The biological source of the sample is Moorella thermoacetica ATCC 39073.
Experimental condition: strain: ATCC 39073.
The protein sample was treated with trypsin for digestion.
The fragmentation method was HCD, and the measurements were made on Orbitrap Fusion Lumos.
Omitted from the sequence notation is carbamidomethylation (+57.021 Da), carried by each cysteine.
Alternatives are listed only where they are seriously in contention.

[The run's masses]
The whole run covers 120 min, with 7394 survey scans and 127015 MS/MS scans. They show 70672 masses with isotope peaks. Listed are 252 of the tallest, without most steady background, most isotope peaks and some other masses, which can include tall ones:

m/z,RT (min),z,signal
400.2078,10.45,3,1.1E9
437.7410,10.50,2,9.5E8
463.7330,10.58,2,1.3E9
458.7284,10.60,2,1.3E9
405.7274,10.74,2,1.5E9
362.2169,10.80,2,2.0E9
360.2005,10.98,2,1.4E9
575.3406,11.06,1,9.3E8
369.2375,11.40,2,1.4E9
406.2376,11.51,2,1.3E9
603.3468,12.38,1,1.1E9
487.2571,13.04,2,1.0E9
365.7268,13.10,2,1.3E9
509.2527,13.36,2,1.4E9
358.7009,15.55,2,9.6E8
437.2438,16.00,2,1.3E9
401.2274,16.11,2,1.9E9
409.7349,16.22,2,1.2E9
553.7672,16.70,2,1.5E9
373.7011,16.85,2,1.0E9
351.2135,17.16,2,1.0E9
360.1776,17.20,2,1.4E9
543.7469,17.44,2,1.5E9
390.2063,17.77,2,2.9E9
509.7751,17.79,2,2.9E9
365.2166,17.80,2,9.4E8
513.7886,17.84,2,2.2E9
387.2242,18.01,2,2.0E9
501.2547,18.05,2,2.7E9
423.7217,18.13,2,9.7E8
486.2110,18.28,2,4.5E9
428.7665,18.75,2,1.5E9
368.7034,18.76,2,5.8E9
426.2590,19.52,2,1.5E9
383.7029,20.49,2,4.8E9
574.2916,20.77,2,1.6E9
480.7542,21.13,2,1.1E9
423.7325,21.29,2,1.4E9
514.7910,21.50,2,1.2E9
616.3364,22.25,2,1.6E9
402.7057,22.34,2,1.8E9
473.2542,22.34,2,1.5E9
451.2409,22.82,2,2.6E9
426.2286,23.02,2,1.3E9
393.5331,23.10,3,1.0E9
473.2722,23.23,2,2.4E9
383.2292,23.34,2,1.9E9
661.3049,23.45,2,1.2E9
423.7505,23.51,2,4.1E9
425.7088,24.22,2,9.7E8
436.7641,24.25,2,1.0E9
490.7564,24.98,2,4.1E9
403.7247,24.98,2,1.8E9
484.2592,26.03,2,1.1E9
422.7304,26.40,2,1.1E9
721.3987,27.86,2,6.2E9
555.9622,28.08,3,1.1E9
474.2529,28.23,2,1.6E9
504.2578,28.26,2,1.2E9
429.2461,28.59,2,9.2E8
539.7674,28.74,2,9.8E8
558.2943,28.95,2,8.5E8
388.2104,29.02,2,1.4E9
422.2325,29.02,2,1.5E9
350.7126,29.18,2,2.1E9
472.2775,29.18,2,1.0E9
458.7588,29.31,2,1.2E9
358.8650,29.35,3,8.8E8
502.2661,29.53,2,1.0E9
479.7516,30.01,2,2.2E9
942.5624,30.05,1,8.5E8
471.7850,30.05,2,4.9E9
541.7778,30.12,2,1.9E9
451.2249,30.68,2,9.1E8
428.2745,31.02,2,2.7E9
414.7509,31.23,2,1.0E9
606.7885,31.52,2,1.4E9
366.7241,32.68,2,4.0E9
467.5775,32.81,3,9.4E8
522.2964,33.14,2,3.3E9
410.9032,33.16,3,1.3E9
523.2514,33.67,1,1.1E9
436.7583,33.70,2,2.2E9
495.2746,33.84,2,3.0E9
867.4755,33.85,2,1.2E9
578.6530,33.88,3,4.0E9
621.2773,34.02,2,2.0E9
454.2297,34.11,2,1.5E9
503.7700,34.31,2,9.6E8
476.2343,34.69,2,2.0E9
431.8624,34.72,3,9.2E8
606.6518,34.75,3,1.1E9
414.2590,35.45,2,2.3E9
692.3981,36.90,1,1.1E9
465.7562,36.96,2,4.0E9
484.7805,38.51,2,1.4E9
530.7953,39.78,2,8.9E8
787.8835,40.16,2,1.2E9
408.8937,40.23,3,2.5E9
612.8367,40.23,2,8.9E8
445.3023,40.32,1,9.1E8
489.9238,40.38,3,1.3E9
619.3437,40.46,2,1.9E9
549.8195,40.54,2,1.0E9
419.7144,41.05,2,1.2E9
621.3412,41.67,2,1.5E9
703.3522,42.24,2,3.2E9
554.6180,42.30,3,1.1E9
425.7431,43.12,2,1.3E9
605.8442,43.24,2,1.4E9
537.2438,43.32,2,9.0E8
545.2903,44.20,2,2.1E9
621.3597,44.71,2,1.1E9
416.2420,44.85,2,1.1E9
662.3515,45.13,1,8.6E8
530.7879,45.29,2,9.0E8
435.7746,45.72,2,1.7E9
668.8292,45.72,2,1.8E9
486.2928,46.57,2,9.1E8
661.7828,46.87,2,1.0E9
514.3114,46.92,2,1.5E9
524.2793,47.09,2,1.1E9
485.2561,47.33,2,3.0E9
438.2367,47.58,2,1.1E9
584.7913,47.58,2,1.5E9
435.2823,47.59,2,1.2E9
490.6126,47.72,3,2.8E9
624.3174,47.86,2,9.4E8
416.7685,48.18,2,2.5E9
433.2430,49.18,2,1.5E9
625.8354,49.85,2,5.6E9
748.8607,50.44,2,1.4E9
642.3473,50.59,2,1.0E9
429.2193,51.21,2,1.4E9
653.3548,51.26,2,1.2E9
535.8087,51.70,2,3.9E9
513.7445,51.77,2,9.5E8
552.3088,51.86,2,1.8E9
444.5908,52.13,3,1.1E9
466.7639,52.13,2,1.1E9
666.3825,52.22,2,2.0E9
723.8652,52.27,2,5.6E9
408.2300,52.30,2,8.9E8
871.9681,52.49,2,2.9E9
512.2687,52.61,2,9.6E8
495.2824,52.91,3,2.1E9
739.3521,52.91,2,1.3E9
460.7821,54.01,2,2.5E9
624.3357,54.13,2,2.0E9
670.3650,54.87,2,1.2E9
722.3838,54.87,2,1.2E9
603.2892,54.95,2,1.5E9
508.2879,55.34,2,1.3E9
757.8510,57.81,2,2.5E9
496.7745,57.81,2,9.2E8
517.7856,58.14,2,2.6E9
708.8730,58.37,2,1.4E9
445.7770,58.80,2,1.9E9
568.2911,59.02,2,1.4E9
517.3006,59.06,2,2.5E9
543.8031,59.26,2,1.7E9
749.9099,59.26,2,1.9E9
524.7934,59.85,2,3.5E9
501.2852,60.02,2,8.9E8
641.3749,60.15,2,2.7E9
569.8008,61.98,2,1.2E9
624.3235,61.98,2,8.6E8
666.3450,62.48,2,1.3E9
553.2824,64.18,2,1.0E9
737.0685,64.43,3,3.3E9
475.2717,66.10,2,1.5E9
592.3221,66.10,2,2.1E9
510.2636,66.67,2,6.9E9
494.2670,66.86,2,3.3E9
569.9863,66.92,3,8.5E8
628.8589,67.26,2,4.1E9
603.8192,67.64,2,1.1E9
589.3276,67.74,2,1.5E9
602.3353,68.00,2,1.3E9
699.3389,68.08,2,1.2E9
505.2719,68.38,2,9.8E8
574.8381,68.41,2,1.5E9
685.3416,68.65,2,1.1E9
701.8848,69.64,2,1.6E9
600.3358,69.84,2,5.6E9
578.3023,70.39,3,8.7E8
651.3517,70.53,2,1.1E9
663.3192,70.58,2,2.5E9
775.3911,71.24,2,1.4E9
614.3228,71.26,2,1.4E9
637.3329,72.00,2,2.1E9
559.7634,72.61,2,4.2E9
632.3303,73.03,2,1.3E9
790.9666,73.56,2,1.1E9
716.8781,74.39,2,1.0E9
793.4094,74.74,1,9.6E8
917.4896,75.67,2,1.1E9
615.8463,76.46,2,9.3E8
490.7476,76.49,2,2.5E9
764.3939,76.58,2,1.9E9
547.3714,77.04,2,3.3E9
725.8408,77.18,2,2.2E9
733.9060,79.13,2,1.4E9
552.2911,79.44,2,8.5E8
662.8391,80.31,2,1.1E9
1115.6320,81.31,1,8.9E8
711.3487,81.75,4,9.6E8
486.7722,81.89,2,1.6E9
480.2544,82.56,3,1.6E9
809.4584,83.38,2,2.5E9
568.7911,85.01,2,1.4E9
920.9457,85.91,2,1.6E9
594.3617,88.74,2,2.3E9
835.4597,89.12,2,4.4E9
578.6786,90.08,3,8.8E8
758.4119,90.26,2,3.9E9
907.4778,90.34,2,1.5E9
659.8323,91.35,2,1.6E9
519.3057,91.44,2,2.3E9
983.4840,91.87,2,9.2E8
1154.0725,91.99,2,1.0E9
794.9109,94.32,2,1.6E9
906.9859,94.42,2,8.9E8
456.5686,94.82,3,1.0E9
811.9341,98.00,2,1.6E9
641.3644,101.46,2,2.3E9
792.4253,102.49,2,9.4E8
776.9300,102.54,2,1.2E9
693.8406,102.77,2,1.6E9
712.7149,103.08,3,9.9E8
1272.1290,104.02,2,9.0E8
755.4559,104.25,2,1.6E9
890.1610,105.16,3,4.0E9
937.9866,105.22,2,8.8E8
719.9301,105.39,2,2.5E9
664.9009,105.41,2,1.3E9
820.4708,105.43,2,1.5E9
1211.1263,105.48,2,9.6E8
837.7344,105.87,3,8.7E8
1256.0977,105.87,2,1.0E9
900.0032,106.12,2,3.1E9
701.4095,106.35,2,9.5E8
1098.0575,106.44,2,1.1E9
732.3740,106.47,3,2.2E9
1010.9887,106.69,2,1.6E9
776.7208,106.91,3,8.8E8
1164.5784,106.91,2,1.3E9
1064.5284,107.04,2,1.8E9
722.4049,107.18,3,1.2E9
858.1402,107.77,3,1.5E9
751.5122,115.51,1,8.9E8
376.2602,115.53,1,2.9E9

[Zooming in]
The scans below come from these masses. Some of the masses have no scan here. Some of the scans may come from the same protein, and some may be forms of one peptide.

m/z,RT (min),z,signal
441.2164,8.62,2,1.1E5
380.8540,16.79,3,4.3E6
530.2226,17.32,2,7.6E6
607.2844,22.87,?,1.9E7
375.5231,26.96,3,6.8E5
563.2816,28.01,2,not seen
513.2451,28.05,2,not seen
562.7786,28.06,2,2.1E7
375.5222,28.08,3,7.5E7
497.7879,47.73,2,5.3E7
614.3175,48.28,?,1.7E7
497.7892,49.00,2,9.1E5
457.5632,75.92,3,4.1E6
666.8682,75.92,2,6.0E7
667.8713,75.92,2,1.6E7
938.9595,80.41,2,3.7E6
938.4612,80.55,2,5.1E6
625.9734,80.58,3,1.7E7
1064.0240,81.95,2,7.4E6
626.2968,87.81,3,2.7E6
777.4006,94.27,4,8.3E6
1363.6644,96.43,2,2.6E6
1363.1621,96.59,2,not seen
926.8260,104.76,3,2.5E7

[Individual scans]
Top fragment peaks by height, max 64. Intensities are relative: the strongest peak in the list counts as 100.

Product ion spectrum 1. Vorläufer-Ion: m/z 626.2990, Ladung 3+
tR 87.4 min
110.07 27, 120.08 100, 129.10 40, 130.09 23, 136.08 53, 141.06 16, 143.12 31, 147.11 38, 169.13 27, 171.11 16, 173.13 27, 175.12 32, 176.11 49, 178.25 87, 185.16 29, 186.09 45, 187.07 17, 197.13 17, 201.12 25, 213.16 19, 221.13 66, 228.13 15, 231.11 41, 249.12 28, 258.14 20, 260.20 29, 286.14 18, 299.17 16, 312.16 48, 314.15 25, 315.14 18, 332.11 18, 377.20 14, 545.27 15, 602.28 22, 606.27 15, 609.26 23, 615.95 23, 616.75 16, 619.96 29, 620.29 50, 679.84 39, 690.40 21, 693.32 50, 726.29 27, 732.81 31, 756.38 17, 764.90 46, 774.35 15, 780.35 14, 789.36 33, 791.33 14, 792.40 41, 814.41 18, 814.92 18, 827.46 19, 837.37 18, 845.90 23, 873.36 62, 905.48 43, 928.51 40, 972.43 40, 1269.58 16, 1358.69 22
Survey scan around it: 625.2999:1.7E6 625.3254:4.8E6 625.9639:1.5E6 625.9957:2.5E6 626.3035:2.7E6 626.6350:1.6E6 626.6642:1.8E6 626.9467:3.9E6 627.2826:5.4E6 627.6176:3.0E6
Peak assignments: 110.07 (imm. H); 120.08 (imm. F); 129.10 (y1-H2O); 130.09 (y1-NH3); 147.11 (y1); 228.13 (GLG internal); 258.14 (y2-H2O); 286.14 (LGN[Deamidated] internal); 377.20 (y3); 693.32 (y6); 726.29 (b7); 792.40 (y7); 873.36 (b8); 905.48 (y8); 972.43 (b9)
Call: MHGLGN[Deamidated]DFVLVNAMTEK
How sure: favoured
From: Diaminopimelate epimerase (dapF, Q2RK34), if the peptide is right

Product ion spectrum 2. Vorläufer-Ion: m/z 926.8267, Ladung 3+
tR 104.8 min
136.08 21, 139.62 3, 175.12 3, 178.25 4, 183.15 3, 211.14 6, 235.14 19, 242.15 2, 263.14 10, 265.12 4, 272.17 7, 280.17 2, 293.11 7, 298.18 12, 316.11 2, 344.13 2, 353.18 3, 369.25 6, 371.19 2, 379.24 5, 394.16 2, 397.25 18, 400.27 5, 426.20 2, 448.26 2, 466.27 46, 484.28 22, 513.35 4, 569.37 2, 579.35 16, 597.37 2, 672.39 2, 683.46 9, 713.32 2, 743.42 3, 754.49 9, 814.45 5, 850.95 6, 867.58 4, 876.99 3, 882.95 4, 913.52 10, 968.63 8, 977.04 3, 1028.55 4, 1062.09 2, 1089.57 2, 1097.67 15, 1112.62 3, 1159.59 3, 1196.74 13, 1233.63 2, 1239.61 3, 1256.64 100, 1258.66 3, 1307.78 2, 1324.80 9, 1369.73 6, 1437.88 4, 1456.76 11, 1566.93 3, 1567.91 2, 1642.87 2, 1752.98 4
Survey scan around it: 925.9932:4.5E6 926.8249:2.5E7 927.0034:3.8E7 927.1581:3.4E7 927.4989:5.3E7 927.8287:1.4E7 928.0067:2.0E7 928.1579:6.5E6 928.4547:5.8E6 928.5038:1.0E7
Peak assignments: 136.08 (imm. Y); 175.12 (y1); 235.14 (a2); 242.15 (GLA internal); 263.14 (b2); 272.17 (y2); 316.11 (EGE internal); 353.18 (ELQ-H2O internal); 371.19 (ELQ internal); 394.16 (YET internal); 400.27 (y3); 426.20 (b3); 513.35 (y4); 683.46 (y6); 754.49 (y7); 867.58 (y8); 876.99 (y16 2+); 968.63 (y9); 977.04 (y18 2+); 1062.09 (y20 2+); 1097.67 (y10); 1112.62 (y21 2+); 1196.74 (y11); 1258.66 (y23 2+); 1307.78 (y12-NH3); 1324.80 (y12); 1437.88 (y13); 1566.93 (y14); 1752.98 (y16)
Call: YVYETGLAEGEELQVETLAGIIKPR
How sure: secure
From: Diaminopimelate epimerase (dapF, Q2RK34)

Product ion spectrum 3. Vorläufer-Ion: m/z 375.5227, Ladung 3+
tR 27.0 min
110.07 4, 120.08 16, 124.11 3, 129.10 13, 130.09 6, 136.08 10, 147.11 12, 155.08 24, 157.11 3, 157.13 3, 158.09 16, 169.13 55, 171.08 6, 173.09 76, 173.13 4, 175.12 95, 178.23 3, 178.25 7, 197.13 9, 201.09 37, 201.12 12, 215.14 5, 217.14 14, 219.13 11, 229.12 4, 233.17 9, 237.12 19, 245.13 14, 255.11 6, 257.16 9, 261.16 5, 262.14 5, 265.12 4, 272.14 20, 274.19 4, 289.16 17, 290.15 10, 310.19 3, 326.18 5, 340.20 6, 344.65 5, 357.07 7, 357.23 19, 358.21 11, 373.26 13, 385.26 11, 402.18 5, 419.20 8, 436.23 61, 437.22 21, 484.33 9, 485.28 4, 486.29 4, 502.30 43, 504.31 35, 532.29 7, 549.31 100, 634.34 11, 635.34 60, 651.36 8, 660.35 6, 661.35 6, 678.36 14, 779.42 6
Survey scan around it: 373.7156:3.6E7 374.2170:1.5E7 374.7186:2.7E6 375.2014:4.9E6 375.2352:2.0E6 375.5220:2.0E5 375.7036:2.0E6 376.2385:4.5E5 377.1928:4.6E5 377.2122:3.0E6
Peak assignments: 110.07 (imm. H); 157.11 (y1-H2O); 158.09 (y1-NH3); 175.12 (y1); 326.18 (y5 2+); 634.34 (y5-NH3); 651.36 (y5); 779.42 (y7)
Call: VDMGAPHLER
How sure: probable
From: Diaminopimelate epimerase (dapF, Q2RK34)

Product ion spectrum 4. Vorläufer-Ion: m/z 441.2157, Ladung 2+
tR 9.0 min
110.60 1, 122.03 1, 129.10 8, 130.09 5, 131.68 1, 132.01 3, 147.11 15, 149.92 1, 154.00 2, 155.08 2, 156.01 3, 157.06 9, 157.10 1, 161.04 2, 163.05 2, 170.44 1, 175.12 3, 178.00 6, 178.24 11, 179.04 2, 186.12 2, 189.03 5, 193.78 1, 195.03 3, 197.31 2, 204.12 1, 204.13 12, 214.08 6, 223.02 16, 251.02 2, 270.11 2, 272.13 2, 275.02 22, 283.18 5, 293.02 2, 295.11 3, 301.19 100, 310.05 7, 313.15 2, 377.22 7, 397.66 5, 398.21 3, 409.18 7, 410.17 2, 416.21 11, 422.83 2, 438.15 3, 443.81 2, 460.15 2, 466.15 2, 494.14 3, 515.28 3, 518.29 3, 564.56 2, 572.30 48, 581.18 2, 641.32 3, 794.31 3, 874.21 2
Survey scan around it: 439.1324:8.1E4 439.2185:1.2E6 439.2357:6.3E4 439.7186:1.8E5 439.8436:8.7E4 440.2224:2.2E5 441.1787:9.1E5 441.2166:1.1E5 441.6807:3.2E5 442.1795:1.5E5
Peak assignments: -
Call: not identified

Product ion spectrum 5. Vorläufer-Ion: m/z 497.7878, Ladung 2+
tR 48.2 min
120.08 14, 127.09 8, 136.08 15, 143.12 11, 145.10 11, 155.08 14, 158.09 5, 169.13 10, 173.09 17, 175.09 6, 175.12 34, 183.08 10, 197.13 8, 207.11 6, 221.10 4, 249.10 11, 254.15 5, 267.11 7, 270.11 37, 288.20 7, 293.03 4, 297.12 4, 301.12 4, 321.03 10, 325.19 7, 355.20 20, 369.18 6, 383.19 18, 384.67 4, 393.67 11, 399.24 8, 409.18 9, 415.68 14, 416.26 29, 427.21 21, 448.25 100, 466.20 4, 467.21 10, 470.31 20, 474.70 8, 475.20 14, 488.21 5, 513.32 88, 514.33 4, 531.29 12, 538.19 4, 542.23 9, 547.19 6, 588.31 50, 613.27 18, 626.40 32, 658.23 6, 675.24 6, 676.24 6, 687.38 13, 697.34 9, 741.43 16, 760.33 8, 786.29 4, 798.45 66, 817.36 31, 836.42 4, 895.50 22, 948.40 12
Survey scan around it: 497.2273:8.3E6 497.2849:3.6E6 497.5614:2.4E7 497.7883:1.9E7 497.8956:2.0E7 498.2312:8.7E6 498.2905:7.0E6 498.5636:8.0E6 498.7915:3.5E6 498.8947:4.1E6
Peak assignments: 127.09 (PG-CO internal); 155.08 (PG internal); 158.09 (y1-NH3); 169.13 (a2); 175.12 (y1); 197.13 (b2); 254.15 (b3); 270.11 (PGD internal); 369.18 (b4); 383.19 (PGDL internal); 399.24 (y4-NH3); 416.26 (y4); 448.25 (y9 2+); 513.32 (y5); 626.40 (y6); 741.43 (y7); 798.45 (y8); 895.50 (y9)
Call: VPGDLPGLAR
How sure: secure
From: Diaminopimelate epimerase (dapF, Q2RK34)

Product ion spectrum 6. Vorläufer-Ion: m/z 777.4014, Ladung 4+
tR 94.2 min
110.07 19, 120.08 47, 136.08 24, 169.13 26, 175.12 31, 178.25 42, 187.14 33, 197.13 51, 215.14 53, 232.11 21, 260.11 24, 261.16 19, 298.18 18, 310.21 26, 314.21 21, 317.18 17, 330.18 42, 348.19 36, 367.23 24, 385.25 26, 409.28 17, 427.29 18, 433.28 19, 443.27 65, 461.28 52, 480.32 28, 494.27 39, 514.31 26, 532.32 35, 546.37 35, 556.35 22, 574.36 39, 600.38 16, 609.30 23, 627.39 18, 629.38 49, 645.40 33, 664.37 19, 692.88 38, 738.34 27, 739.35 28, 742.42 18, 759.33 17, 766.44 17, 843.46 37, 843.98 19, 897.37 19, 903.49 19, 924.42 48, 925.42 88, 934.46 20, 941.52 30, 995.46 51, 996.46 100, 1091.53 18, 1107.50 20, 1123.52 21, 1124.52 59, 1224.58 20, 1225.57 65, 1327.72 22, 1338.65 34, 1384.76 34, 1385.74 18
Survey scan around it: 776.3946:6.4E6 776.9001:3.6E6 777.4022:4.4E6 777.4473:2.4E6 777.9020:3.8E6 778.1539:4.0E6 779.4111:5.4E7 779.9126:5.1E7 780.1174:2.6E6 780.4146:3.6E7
Peak assignments: 110.07 (imm. H); 120.08 (imm. F); 175.12 (y1); 232.11 (a2); 260.11 (b2); 298.18 (PVT internal); 532.32 (y4); 629.38 (y5); 664.37 (y11 2+); 692.88 (y12 2+); 742.42 (y13 2+); 766.44 (y6); 843.46 (y15 2+); 897.37 (b7); 903.49 (y7); 941.52 (y17 2+); 996.46 (b8); 1225.57 (b11); 1327.72 (y11); 1384.76 (y12)
Call: CVFFVEDVTGAPVTTVGPVVEHHPLFPR
How sure: probable
From: Diaminopimelate epimerase (dapF, Q2RK34)

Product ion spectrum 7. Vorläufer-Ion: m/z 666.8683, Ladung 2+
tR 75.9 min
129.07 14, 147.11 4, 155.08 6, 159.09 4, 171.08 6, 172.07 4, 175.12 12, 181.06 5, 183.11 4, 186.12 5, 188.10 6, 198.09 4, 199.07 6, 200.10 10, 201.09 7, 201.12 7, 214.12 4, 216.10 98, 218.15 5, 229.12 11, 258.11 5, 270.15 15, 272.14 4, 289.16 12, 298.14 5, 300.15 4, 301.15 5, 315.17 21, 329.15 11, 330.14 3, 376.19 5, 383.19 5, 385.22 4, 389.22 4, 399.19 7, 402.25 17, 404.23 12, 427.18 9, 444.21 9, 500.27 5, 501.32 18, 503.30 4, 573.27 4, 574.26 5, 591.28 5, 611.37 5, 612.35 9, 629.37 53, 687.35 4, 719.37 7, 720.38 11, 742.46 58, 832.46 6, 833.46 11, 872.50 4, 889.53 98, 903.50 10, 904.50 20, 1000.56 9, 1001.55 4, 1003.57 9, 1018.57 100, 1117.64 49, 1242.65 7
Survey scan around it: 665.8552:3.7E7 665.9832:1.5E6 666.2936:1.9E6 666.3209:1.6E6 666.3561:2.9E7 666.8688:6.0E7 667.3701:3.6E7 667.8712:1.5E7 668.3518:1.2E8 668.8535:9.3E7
Peak assignments: 175.12 (y1); 186.12 (NV-CO internal); 188.10 (a2); 198.09 (b2-H2O); 199.07 (b2-NH3); 201.12 (VE-CO internal); 214.12 (NV internal); 216.10 (b2); 229.12 (VE internal); 272.14 (y2-NH3); 289.16 (y2); 298.14 (b3-NH3); 315.17 (b3); 376.19 (VEF internal); 385.22 (y3-NH3); 389.22 (FIQ internal); 402.25 (y3); 427.18 (b4-NH3); 444.21 (b4); 501.32 (y4); 573.27 (b5-H2O); 574.26 (b5-NH3); 591.28 (b5); 612.35 (y5-NH3); 629.37 (y5); 742.46 (y6); 872.50 (y7-NH3); 889.53 (y7); 1000.56 (y8-H2O); 1001.55 (y8-NH3); 1018.57 (y8); 1117.64 (y9)
Call: TNVEFIQVLNR
How sure: secure
From: Diaminopimelate epimerase (dapF, Q2RK34)
Probable co-eluting peptide: AGAEVALSEVWAK (2+, m/z 665.85): 129.07 (b2); 147.11 (y1); 200.10 (b3); 218.15 (y2); 329.15 (b4); 404.23 (y3); 503.30 (y4); 719.37 (y6); 832.46 (y7); 903.50 (y8)

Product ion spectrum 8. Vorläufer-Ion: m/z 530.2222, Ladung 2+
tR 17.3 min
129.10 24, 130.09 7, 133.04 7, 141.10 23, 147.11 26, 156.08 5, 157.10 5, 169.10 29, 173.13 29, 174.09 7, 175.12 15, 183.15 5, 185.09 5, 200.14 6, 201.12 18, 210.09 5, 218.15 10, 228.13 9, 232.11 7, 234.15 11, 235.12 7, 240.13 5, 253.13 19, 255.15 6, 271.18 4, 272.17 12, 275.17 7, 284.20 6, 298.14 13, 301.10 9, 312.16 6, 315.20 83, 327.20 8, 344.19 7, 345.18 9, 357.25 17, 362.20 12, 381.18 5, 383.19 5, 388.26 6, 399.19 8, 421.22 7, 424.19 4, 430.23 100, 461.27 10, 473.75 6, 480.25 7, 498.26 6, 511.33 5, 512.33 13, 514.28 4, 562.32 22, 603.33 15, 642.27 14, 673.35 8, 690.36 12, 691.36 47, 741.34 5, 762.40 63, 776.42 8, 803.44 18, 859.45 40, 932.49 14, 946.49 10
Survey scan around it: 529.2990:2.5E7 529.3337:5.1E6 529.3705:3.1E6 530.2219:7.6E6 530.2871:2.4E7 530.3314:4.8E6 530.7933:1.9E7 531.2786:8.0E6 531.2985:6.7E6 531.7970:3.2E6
Peak assignments: 133.04 (imm. C(cam)); 156.08 (y1); 235.12 (y2-H2O); 253.13 (y2); 301.10 (b3-H2O); 424.19 (y4); 642.27 (y6); 741.34 (y7)
Call: GTCVSMGNPH
How sure: probable
From: Diaminopimelate epimerase (dapF, Q2RK34)

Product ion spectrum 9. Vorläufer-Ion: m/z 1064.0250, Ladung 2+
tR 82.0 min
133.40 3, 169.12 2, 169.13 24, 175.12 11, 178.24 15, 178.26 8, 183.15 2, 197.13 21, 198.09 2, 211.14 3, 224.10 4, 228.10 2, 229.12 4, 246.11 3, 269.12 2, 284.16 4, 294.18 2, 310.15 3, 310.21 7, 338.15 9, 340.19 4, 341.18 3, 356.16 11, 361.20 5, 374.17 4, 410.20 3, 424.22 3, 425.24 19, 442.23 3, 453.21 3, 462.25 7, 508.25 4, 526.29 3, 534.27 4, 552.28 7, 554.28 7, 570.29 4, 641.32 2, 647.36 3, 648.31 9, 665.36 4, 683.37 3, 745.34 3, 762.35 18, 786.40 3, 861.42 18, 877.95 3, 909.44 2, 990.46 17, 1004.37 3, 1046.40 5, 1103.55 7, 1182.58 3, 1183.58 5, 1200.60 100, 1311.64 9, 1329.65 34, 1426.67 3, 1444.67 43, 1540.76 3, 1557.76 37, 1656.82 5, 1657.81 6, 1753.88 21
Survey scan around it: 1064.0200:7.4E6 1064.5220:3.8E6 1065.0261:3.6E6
Peak assignments: 169.13 (PV-CO internal); 175.12 (y1); 183.15 (PI-CO internal); 197.13 (PV internal); 211.14 (PI internal); 228.10 (TGS-H2O internal); 229.12 (LD internal); 246.11 (TGS internal); 269.12 (b4-H2O); 284.16 (SPV internal); 310.21 (PVL internal); 340.19 (EPI internal); 341.18 (GSPV internal); 356.16 (b5-H2O); 361.20 (y2); 374.17 (b5); 425.24 (PVLD internal); 453.21 (b6-H2O); 462.25 (y3); 552.28 (b7-H2O); 554.28 (PVLDE internal); 570.29 (b7); 648.31 (y5); 665.36 (b8-H2O); 683.37 (b8); 762.35 (y6); 861.42 (y7); 990.46 (y8); 1103.55 (y9); 1182.58 (y10-H2O); 1183.58 (y10-NH3); 1200.60 (y10); 1311.64 (y11-H2O); 1329.65 (y11); 1426.67 (y12-H2O); 1444.67 (y12); 1557.76 (y13); 1656.82 (y14); 1657.81 (y14 isotope); 1753.88 (y15)
Call: AGTGSPVLDEPIEVNGETWR
How sure: secure
From: Diaminopimelate epimerase (dapF, Q2RK34)

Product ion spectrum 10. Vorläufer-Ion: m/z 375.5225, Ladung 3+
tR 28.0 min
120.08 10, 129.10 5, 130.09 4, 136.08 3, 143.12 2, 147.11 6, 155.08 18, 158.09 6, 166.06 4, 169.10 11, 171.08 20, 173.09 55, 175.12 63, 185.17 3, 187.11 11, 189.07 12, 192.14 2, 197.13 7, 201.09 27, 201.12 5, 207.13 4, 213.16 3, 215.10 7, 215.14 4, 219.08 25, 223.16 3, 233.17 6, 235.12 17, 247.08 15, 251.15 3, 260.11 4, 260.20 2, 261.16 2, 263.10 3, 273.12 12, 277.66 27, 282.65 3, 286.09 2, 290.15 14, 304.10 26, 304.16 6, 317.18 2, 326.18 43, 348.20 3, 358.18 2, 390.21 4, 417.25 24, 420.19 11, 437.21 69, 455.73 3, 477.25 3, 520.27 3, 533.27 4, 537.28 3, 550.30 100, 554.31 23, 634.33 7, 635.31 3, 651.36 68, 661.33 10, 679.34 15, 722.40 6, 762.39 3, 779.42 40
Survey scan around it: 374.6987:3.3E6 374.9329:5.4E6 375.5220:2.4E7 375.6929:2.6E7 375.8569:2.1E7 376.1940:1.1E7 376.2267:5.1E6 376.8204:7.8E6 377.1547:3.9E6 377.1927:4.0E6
The same precursor as scan 3. The peaks in common include scan 3's y1, y5, y5 2+ and y7.
Peak assignments: 158.09 (y1-NH3); 175.12 (y1); 187.11 (a2); 215.10 (b2); 260.11 (MGA internal); 277.66 (y4 2+); 304.10 (DMG internal); 304.16 (y2); 317.18 (y5-H2O 2+); 326.18 (y5 2+); 348.20 (PHL internal); 390.21 (y7 2+); 417.25 (y3); 455.73 (y8 2+); 477.25 (PHLE internal); 537.28 (y4-NH3); 554.31 (y4); 634.33 (y5-NH3); 651.36 (y5); 722.40 (y6); 762.39 (y7-NH3); 779.42 (y7)
Call: VDMGAPHLER
How sure: secure
From: Diaminopimelate epimerase (dapF, Q2RK34)

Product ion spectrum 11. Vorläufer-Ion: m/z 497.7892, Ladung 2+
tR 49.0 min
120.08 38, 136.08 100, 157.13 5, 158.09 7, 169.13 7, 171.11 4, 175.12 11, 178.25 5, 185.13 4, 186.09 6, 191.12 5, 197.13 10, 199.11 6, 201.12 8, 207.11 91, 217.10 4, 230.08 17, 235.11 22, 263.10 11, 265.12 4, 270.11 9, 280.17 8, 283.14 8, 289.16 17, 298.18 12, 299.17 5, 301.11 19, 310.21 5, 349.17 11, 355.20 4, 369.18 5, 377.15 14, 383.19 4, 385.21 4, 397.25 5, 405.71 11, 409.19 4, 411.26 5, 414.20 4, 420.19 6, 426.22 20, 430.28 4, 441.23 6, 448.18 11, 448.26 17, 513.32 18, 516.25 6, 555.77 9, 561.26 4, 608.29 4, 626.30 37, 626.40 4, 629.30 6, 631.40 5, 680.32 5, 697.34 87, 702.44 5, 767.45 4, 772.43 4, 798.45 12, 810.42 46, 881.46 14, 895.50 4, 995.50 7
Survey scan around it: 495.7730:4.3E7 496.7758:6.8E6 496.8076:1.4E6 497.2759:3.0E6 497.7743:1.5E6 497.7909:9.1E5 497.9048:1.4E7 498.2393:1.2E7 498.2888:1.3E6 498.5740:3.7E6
The same precursor as scan 5. Shared peaks include scan 5's b2, b4, y1, y5, y6, y8, y9 and y9 2+.
Peak assignments: 158.09 (y1-NH3); 169.13 (a2); 175.12 (y1); 197.13 (b2); 369.18 (b4); 448.26 (y9 2+); 513.32 (y5); 626.40 (y6); 798.45 (y8); 895.50 (y9)
Call: VPGDLPGLAR
How sure: probable
From: Diaminopimelate epimerase (dapF, Q2RK34)

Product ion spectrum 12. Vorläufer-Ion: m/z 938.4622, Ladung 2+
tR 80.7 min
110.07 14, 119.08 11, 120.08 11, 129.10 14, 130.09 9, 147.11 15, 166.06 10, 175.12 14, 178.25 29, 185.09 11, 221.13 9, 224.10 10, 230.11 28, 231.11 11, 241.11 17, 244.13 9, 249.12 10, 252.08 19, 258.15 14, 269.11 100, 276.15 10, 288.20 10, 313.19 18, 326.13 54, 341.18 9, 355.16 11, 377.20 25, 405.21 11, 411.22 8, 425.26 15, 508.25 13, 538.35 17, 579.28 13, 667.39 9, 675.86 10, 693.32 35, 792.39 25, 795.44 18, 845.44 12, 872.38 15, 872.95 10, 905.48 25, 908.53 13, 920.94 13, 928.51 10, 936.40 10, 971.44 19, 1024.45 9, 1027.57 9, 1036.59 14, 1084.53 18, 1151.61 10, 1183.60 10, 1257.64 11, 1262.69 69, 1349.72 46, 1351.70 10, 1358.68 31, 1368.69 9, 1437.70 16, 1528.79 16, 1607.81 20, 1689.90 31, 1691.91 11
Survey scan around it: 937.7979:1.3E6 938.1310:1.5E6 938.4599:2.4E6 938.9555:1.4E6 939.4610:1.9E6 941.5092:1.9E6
Peak assignments: 110.07 (imm. H); 120.08 (imm. F); 129.10 (y1-H2O); 130.09 (y1-NH3); 147.11 (y1); 241.11 (a2); 258.15 (y2-H2O); 269.11 (b2); 276.15 (y2); 326.13 (b3); 377.20 (y3); 508.25 (y4); 579.28 (y5); 693.32 (y6); 792.39 (y7); 872.38 (b8); 872.95 (y16 2+); 905.48 (y8); 971.44 (b9); 1084.53 (b10); 1151.61 (y10); 1183.60 (b11); 1368.69 (b13); 1437.70 (y13); 1607.81 (y15)
Call: MHGLGNDFVLVNAMTEK
How sure: secure
From: Diaminopimelate epimerase (dapF, Q2RK34)
Probable co-eluting peptide: TQSGTCLMTAAPSGVSPEQLQELHLR (3+, m/z 937.80): 175.12 (y1); 230.11 (b2); 288.20 (y2); 425.26 (y3); 538.35 (y4); 667.39 (y5); 795.44 (y6); 908.53 (y7); 1036.59 (y8); 1262.69 (y10); 1349.72 (y11); 1689.90 (y15)

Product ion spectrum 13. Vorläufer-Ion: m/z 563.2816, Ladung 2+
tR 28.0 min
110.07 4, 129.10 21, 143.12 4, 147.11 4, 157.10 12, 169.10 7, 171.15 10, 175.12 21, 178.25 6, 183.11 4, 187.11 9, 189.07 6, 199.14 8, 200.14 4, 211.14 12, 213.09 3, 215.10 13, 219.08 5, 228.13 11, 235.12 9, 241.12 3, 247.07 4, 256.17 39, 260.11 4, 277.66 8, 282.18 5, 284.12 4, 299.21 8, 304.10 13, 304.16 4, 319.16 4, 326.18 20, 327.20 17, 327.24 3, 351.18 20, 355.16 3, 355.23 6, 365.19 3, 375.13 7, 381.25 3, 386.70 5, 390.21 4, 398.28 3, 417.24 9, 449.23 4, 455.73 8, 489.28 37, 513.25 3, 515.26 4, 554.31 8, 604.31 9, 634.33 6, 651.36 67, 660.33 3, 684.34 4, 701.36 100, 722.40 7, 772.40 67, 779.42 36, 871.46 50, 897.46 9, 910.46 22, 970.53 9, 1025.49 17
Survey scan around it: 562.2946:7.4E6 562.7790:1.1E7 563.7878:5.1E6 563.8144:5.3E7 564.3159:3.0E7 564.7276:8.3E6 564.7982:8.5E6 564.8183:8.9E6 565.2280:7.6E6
Peak assignments: 110.07 (imm. H); 175.12 (y1); 187.11 (a2); 215.10 (b2); 260.11 (MGA internal); 304.10 (DMG internal); 304.16 (y2); 326.18 (y5 2+); 375.13 (DMGA internal); 390.21 (y7 2+); 417.24 (y3); 455.73 (y8 2+); 513.25 (y9 2+); 554.31 (y4); 634.33 (y5-NH3); 651.36 (y5); 722.40 (y6); 779.42 (y7); 910.46 (y8); 1025.49 (y9)
Call: VDMGAPHLER picked at isotope +1
How sure: secure
From: Diaminopimelate epimerase (dapF, Q2RK34)

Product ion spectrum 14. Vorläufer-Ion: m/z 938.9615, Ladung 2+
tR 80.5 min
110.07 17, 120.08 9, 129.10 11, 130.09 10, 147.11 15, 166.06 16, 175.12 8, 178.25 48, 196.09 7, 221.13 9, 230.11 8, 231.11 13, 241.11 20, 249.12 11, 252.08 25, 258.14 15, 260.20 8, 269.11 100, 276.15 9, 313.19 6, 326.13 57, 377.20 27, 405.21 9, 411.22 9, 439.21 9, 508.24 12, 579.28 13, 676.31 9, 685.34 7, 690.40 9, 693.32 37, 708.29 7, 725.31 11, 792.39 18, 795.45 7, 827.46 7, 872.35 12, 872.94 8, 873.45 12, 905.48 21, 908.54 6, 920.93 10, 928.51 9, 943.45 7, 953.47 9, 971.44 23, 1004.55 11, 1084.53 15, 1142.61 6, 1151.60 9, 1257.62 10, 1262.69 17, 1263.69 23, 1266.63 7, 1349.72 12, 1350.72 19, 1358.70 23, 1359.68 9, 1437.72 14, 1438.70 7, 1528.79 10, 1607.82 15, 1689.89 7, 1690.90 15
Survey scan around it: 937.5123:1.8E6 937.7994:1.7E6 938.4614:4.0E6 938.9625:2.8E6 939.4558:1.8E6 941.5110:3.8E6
Peak assignments: 110.07 (imm. H); 120.08 (imm. F); 129.10 (y1-H2O); 130.09 (y1-NH3); 147.11 (y1); 241.11 (a2); 258.14 (y2-H2O); 269.11 (b2); 276.15 (y2); 326.13 (b3); 377.20 (y3); 411.22 (a4); 439.21 (b4); 508.24 (y4); 579.28 (y5); 676.31 (y6-NH3); 693.32 (y6); 725.31 (b7); 792.39 (y7); 872.94 (y16 2+); 873.45 (y16 2+ isotope); 905.48 (y8); 943.45 (a9); 971.44 (b9); 1004.55 (y9); 1084.53 (b10); 1151.60 (y10); 1266.63 (y11); 1437.72 (y13); 1607.82 (y15)
Call: MHGLGNDFVLVNAMTEK picked at isotope +1
How sure: secure
From: Diaminopimelate epimerase (dapF, Q2RK34)

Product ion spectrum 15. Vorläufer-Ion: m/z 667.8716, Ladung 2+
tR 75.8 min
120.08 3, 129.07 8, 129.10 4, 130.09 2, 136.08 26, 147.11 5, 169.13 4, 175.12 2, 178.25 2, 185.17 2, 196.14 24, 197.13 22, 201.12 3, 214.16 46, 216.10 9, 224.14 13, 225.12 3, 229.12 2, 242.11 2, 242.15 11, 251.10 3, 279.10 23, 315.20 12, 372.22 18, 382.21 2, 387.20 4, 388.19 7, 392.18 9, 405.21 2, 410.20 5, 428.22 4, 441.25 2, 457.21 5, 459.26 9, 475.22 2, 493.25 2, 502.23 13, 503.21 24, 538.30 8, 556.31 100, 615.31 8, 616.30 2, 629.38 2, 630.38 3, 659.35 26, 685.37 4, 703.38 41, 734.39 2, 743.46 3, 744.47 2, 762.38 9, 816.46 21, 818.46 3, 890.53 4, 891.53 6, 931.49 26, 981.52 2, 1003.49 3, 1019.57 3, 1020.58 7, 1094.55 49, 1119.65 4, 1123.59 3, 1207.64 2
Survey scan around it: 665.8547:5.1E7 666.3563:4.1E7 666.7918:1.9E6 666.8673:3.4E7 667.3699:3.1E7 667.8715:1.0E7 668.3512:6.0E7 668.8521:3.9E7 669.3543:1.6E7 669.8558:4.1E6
Peak assignments: -
Call: not identified

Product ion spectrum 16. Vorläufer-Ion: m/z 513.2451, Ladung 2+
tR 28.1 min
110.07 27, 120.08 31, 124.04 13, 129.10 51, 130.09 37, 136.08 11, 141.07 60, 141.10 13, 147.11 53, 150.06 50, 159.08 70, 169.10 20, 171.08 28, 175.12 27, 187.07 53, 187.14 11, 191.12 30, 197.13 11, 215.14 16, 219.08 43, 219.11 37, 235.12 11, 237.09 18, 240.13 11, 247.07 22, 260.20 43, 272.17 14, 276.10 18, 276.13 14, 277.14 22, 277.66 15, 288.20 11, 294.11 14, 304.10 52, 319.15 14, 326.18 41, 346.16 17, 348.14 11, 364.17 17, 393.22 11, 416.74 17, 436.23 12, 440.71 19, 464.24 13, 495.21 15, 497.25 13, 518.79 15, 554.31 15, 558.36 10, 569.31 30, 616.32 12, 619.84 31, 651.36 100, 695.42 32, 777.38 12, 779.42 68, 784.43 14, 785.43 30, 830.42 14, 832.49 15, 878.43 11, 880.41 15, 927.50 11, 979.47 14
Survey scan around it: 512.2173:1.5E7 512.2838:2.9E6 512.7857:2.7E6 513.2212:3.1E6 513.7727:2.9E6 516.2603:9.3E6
Relative to scan 10, the neutral mass is about 99.07 Da lighter. Recurring here: that scan's y1, y4, y4 2+, y5, y5 2+ and y7.
Peak assignments: 110.07 (imm. H); 175.12 (y1); 219.08 (a2); 247.07 (b2); 276.10 (a3); 277.66 (y4 2+); 304.10 (b3); 326.18 (y5 2+); 554.31 (y4); 651.36 (y5); 779.42 (y7)
Call: DMGAPHLER
How sure: probable
From: Diaminopimelate epimerase (dapF, Q2RK34)

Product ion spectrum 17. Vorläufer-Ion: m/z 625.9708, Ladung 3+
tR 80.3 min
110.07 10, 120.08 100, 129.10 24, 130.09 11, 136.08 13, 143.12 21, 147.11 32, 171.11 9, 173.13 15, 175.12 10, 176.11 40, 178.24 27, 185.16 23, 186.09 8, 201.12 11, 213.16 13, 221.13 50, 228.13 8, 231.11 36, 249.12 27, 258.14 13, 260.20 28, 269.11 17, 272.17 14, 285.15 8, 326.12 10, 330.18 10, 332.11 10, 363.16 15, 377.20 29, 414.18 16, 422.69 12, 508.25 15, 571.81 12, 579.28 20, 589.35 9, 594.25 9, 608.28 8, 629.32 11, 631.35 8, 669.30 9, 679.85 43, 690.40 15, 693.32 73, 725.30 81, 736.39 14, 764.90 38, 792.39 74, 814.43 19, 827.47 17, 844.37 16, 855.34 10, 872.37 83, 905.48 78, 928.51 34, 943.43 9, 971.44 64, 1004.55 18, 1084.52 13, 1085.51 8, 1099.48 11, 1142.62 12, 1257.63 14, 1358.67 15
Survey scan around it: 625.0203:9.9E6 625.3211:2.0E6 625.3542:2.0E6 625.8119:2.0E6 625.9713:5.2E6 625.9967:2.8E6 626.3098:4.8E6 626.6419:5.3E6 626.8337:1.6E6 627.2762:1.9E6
The same neutral mass as scan 12, in a different charge state and at about the same time. Recurring here: that scan's b10, y1, y3, y4, y5, y6, y7 and y8.
Peak assignments: 110.07 (imm. H); 120.08 (imm. F); 129.10 (y1-H2O); 130.09 (y1-NH3); 143.12 (GL-CO internal); 147.11 (y1); 171.11 (GL internal); 185.16 (VL-CO internal); 186.09 (NA internal); 213.16 (VL internal); 258.14 (y2-H2O); 269.11 (b2); 285.15 (LGN internal); 326.12 (b3); 363.16 (b7 2+); 377.20 (y3); 508.25 (y4); 579.28 (y5); 693.32 (y6); 725.30 (b7); 792.39 (y7); 844.37 (a8); 855.34 (b8-NH3); 872.37 (b8); 905.48 (y8); 971.44 (b9); 1004.55 (y9); 1084.52 (b10)
Call: MHGLGNDFVLVNAMTEK
How sure: probable
From: Diaminopimelate epimerase (dapF, Q2RK34)
Probable co-eluting peptide: FTVGITDDVTHTSLEIK (3+, m/z 626.00): 249.12 (b2); 260.20 (y2); 690.40 (y6); 928.51 (y8); 1257.63 (y11); 1358.67 (y12)

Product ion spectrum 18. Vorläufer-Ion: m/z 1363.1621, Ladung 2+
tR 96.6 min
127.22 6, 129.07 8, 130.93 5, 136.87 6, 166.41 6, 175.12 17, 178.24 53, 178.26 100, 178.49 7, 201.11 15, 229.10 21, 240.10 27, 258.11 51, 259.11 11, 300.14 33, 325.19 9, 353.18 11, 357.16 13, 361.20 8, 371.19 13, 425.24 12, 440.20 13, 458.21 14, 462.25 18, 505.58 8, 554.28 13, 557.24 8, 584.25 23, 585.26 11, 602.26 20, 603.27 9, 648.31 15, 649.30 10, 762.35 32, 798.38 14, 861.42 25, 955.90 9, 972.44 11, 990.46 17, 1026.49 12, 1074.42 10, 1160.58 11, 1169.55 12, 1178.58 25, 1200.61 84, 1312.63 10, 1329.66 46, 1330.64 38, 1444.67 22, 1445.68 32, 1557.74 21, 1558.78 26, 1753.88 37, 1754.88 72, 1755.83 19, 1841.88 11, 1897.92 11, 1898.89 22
Against scan 9, the neutral mass is about 598.27 Da heavier. Recurring here: that scan's y6, y7, y8, y10, y11, y12, y13 and y15. Moved by the same mass: scan 9's b5 to 972.44 (b10 here).
Peak assignments: 175.12 (y1); 240.10 (b2-H2O); 258.11 (b2); 300.14 (PMA internal); 353.18 (b3-H2O); 357.16 (PMAG internal); 361.20 (y2); 371.19 (b3); 425.24 (PVLD internal); 458.21 (PMAGT internal); 462.25 (y3); 554.28 (PVLDE internal); 648.31 (y5); 762.35 (y6); 861.42 (y7); 972.44 (b10); 990.46 (y8); 1169.55 (y22-NH3 2+); 1200.61 (y10); 1312.63 (y11-NH3); 1329.66 (y11); 1444.67 (y12); 1445.68 (y12 isotope); 1557.74 (y13); 1753.88 (y15); 1754.88 (y15 isotope); 1897.92 (y17)
Call: EQIPMAGTGSPVLDEPIEVNGETWR
How sure: secure
From: Diaminopimelate epimerase (dapF, Q2RK34)

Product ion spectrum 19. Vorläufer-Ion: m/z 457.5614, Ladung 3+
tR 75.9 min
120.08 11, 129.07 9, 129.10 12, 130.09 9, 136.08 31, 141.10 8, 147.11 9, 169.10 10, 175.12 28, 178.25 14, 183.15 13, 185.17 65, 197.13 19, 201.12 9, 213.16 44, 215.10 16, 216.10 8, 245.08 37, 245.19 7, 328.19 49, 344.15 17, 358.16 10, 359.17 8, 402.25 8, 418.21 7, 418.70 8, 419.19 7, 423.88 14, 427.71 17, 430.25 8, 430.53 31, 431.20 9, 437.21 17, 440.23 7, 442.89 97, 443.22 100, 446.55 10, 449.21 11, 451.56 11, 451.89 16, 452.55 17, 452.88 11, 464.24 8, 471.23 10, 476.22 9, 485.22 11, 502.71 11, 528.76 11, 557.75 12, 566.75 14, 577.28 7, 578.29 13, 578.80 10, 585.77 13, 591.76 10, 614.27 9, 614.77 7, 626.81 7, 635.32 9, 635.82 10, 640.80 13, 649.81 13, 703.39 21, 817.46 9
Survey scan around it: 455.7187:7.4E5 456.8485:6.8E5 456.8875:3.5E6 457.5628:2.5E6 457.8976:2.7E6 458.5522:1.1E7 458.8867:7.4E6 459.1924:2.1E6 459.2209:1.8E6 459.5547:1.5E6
Peak assignments: -
Call: no reliable match

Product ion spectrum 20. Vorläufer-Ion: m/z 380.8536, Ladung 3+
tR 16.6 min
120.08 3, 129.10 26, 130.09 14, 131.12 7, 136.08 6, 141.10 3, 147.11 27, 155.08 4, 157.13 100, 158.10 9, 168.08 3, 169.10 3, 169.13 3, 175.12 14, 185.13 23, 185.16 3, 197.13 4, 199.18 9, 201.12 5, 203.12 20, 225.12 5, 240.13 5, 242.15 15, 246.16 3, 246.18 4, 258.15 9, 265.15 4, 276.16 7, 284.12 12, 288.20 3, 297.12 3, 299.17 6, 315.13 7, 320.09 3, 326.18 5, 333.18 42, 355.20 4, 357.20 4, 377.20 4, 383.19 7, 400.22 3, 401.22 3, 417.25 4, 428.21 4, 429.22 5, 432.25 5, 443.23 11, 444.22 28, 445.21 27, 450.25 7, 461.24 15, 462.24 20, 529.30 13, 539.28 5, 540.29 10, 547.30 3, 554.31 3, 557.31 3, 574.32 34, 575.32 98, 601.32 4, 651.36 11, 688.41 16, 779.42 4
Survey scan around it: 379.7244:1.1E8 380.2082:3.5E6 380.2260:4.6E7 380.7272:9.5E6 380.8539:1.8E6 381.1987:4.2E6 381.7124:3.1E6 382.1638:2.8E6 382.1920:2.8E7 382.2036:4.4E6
Against scan 3, the neutral mass is about 15.99 Da heavier. Shared peaks include scan 3's y1, y5, y5 2+ and y7.
Peak assignments: 175.12 (y1); 326.18 (y5 2+); 400.22 (y3-NH3); 417.25 (y3); 554.31 (y4); 651.36 (y5); 779.42 (y7)
Call: VDM[Oxidation]GAPHLER
How sure: probable
From: Diaminopimelate epimerase (dapF, Q2RK34)

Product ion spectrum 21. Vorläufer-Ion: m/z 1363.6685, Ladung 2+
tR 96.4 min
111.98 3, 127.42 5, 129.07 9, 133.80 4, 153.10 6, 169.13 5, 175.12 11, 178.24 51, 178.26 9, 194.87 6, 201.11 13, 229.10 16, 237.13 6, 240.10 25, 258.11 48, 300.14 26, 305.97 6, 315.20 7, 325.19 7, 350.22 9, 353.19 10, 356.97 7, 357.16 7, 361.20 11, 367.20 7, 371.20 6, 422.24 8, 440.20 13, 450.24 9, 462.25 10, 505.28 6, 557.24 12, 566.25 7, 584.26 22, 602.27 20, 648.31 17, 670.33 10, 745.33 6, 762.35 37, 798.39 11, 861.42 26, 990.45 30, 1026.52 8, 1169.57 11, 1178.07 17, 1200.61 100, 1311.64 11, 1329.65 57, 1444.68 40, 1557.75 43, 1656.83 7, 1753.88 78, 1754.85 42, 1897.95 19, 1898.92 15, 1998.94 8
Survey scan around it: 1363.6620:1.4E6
Peak assignments: 129.07 (AG internal); 175.12 (y1); 201.11 (PM-CO internal); 229.10 (PM internal); 240.10 (b2-H2O); 258.11 (b2); 300.14 (PMA internal); 353.19 (b3-H2O); 357.16 (PMAG internal); 361.20 (y2); 371.20 (b3); 450.24 (b4-H2O); 462.25 (y3); 648.31 (y5); 670.33 (b6); 745.33 (y6-NH3); 762.35 (y6); 861.42 (y7); 990.45 (y8); 1169.57 (y22-NH3 2+); 1178.07 (y22 2+); 1200.61 (y10); 1311.64 (y11-H2O); 1329.65 (y11); 1444.68 (y12); 1557.75 (y13); 1656.83 (y14); 1753.88 (y15); 1897.95 (y17)
Call: EQIPMAGTGSPVLDEPIEVNGETWR picked at isotope +1
How sure: secure
From: Diaminopimelate epimerase (dapF, Q2RK34)

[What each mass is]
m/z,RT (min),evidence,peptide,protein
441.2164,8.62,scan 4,unknown,-
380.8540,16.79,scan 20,VDM[Oxidation]GAPHLER,dapF
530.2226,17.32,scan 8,GTCVSMGNPH,dapF
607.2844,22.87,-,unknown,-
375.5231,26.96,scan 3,VDMGAPHLER,dapF
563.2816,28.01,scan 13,VDMGAPHLER picked at isotope +1,dapF
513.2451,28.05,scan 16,DMGAPHLER,dapF
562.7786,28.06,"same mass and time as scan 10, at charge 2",VDMGAPHLER,dapF
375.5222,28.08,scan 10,VDMGAPHLER,dapF
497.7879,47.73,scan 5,VPGDLPGLAR,dapF
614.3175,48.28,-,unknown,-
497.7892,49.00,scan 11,VPGDLPGLAR,dapF
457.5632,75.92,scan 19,unknown,-
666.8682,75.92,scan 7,TNVEFIQVLNR,dapF
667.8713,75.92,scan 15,unknown,-
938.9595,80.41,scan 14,MHGLGNDFVLVNAMTEK picked at isotope +1,dapF
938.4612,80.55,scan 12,MHGLGNDFVLVNAMTEK,dapF
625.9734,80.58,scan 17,MHGLGNDFVLVNAMTEK,dapF
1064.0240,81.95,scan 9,AGTGSPVLDEPIEVNGETWR,dapF
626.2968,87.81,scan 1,MHGLGN[Deamidated]DFVLVNAMTEK (uncertain),"dapF, if the peptide is right"
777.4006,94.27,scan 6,CVFFVEDVTGAPVTTVGPVVEHHPLFPR,dapF
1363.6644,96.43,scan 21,EQIPMAGTGSPVLDEPIEVNGETWR picked at isotope +1,dapF
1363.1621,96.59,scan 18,EQIPMAGTGSPVLDEPIEVNGETWR,dapF
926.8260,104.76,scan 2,YVYETGLAEGEELQVETLAGIIKPR,dapF

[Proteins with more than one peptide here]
- Scans 2, 3, 5, 6, 7, 8, 9, 10, 11, 12, 13, 14, 16, 17, 18, 20 and 21: 10 peptides of Diaminopimelate epimerase (dapF, Q2RK34). These scans cover residues 6-32, 82-106, 119-191 and 193-203 of its 279 residues. Scan 1 may belong here too.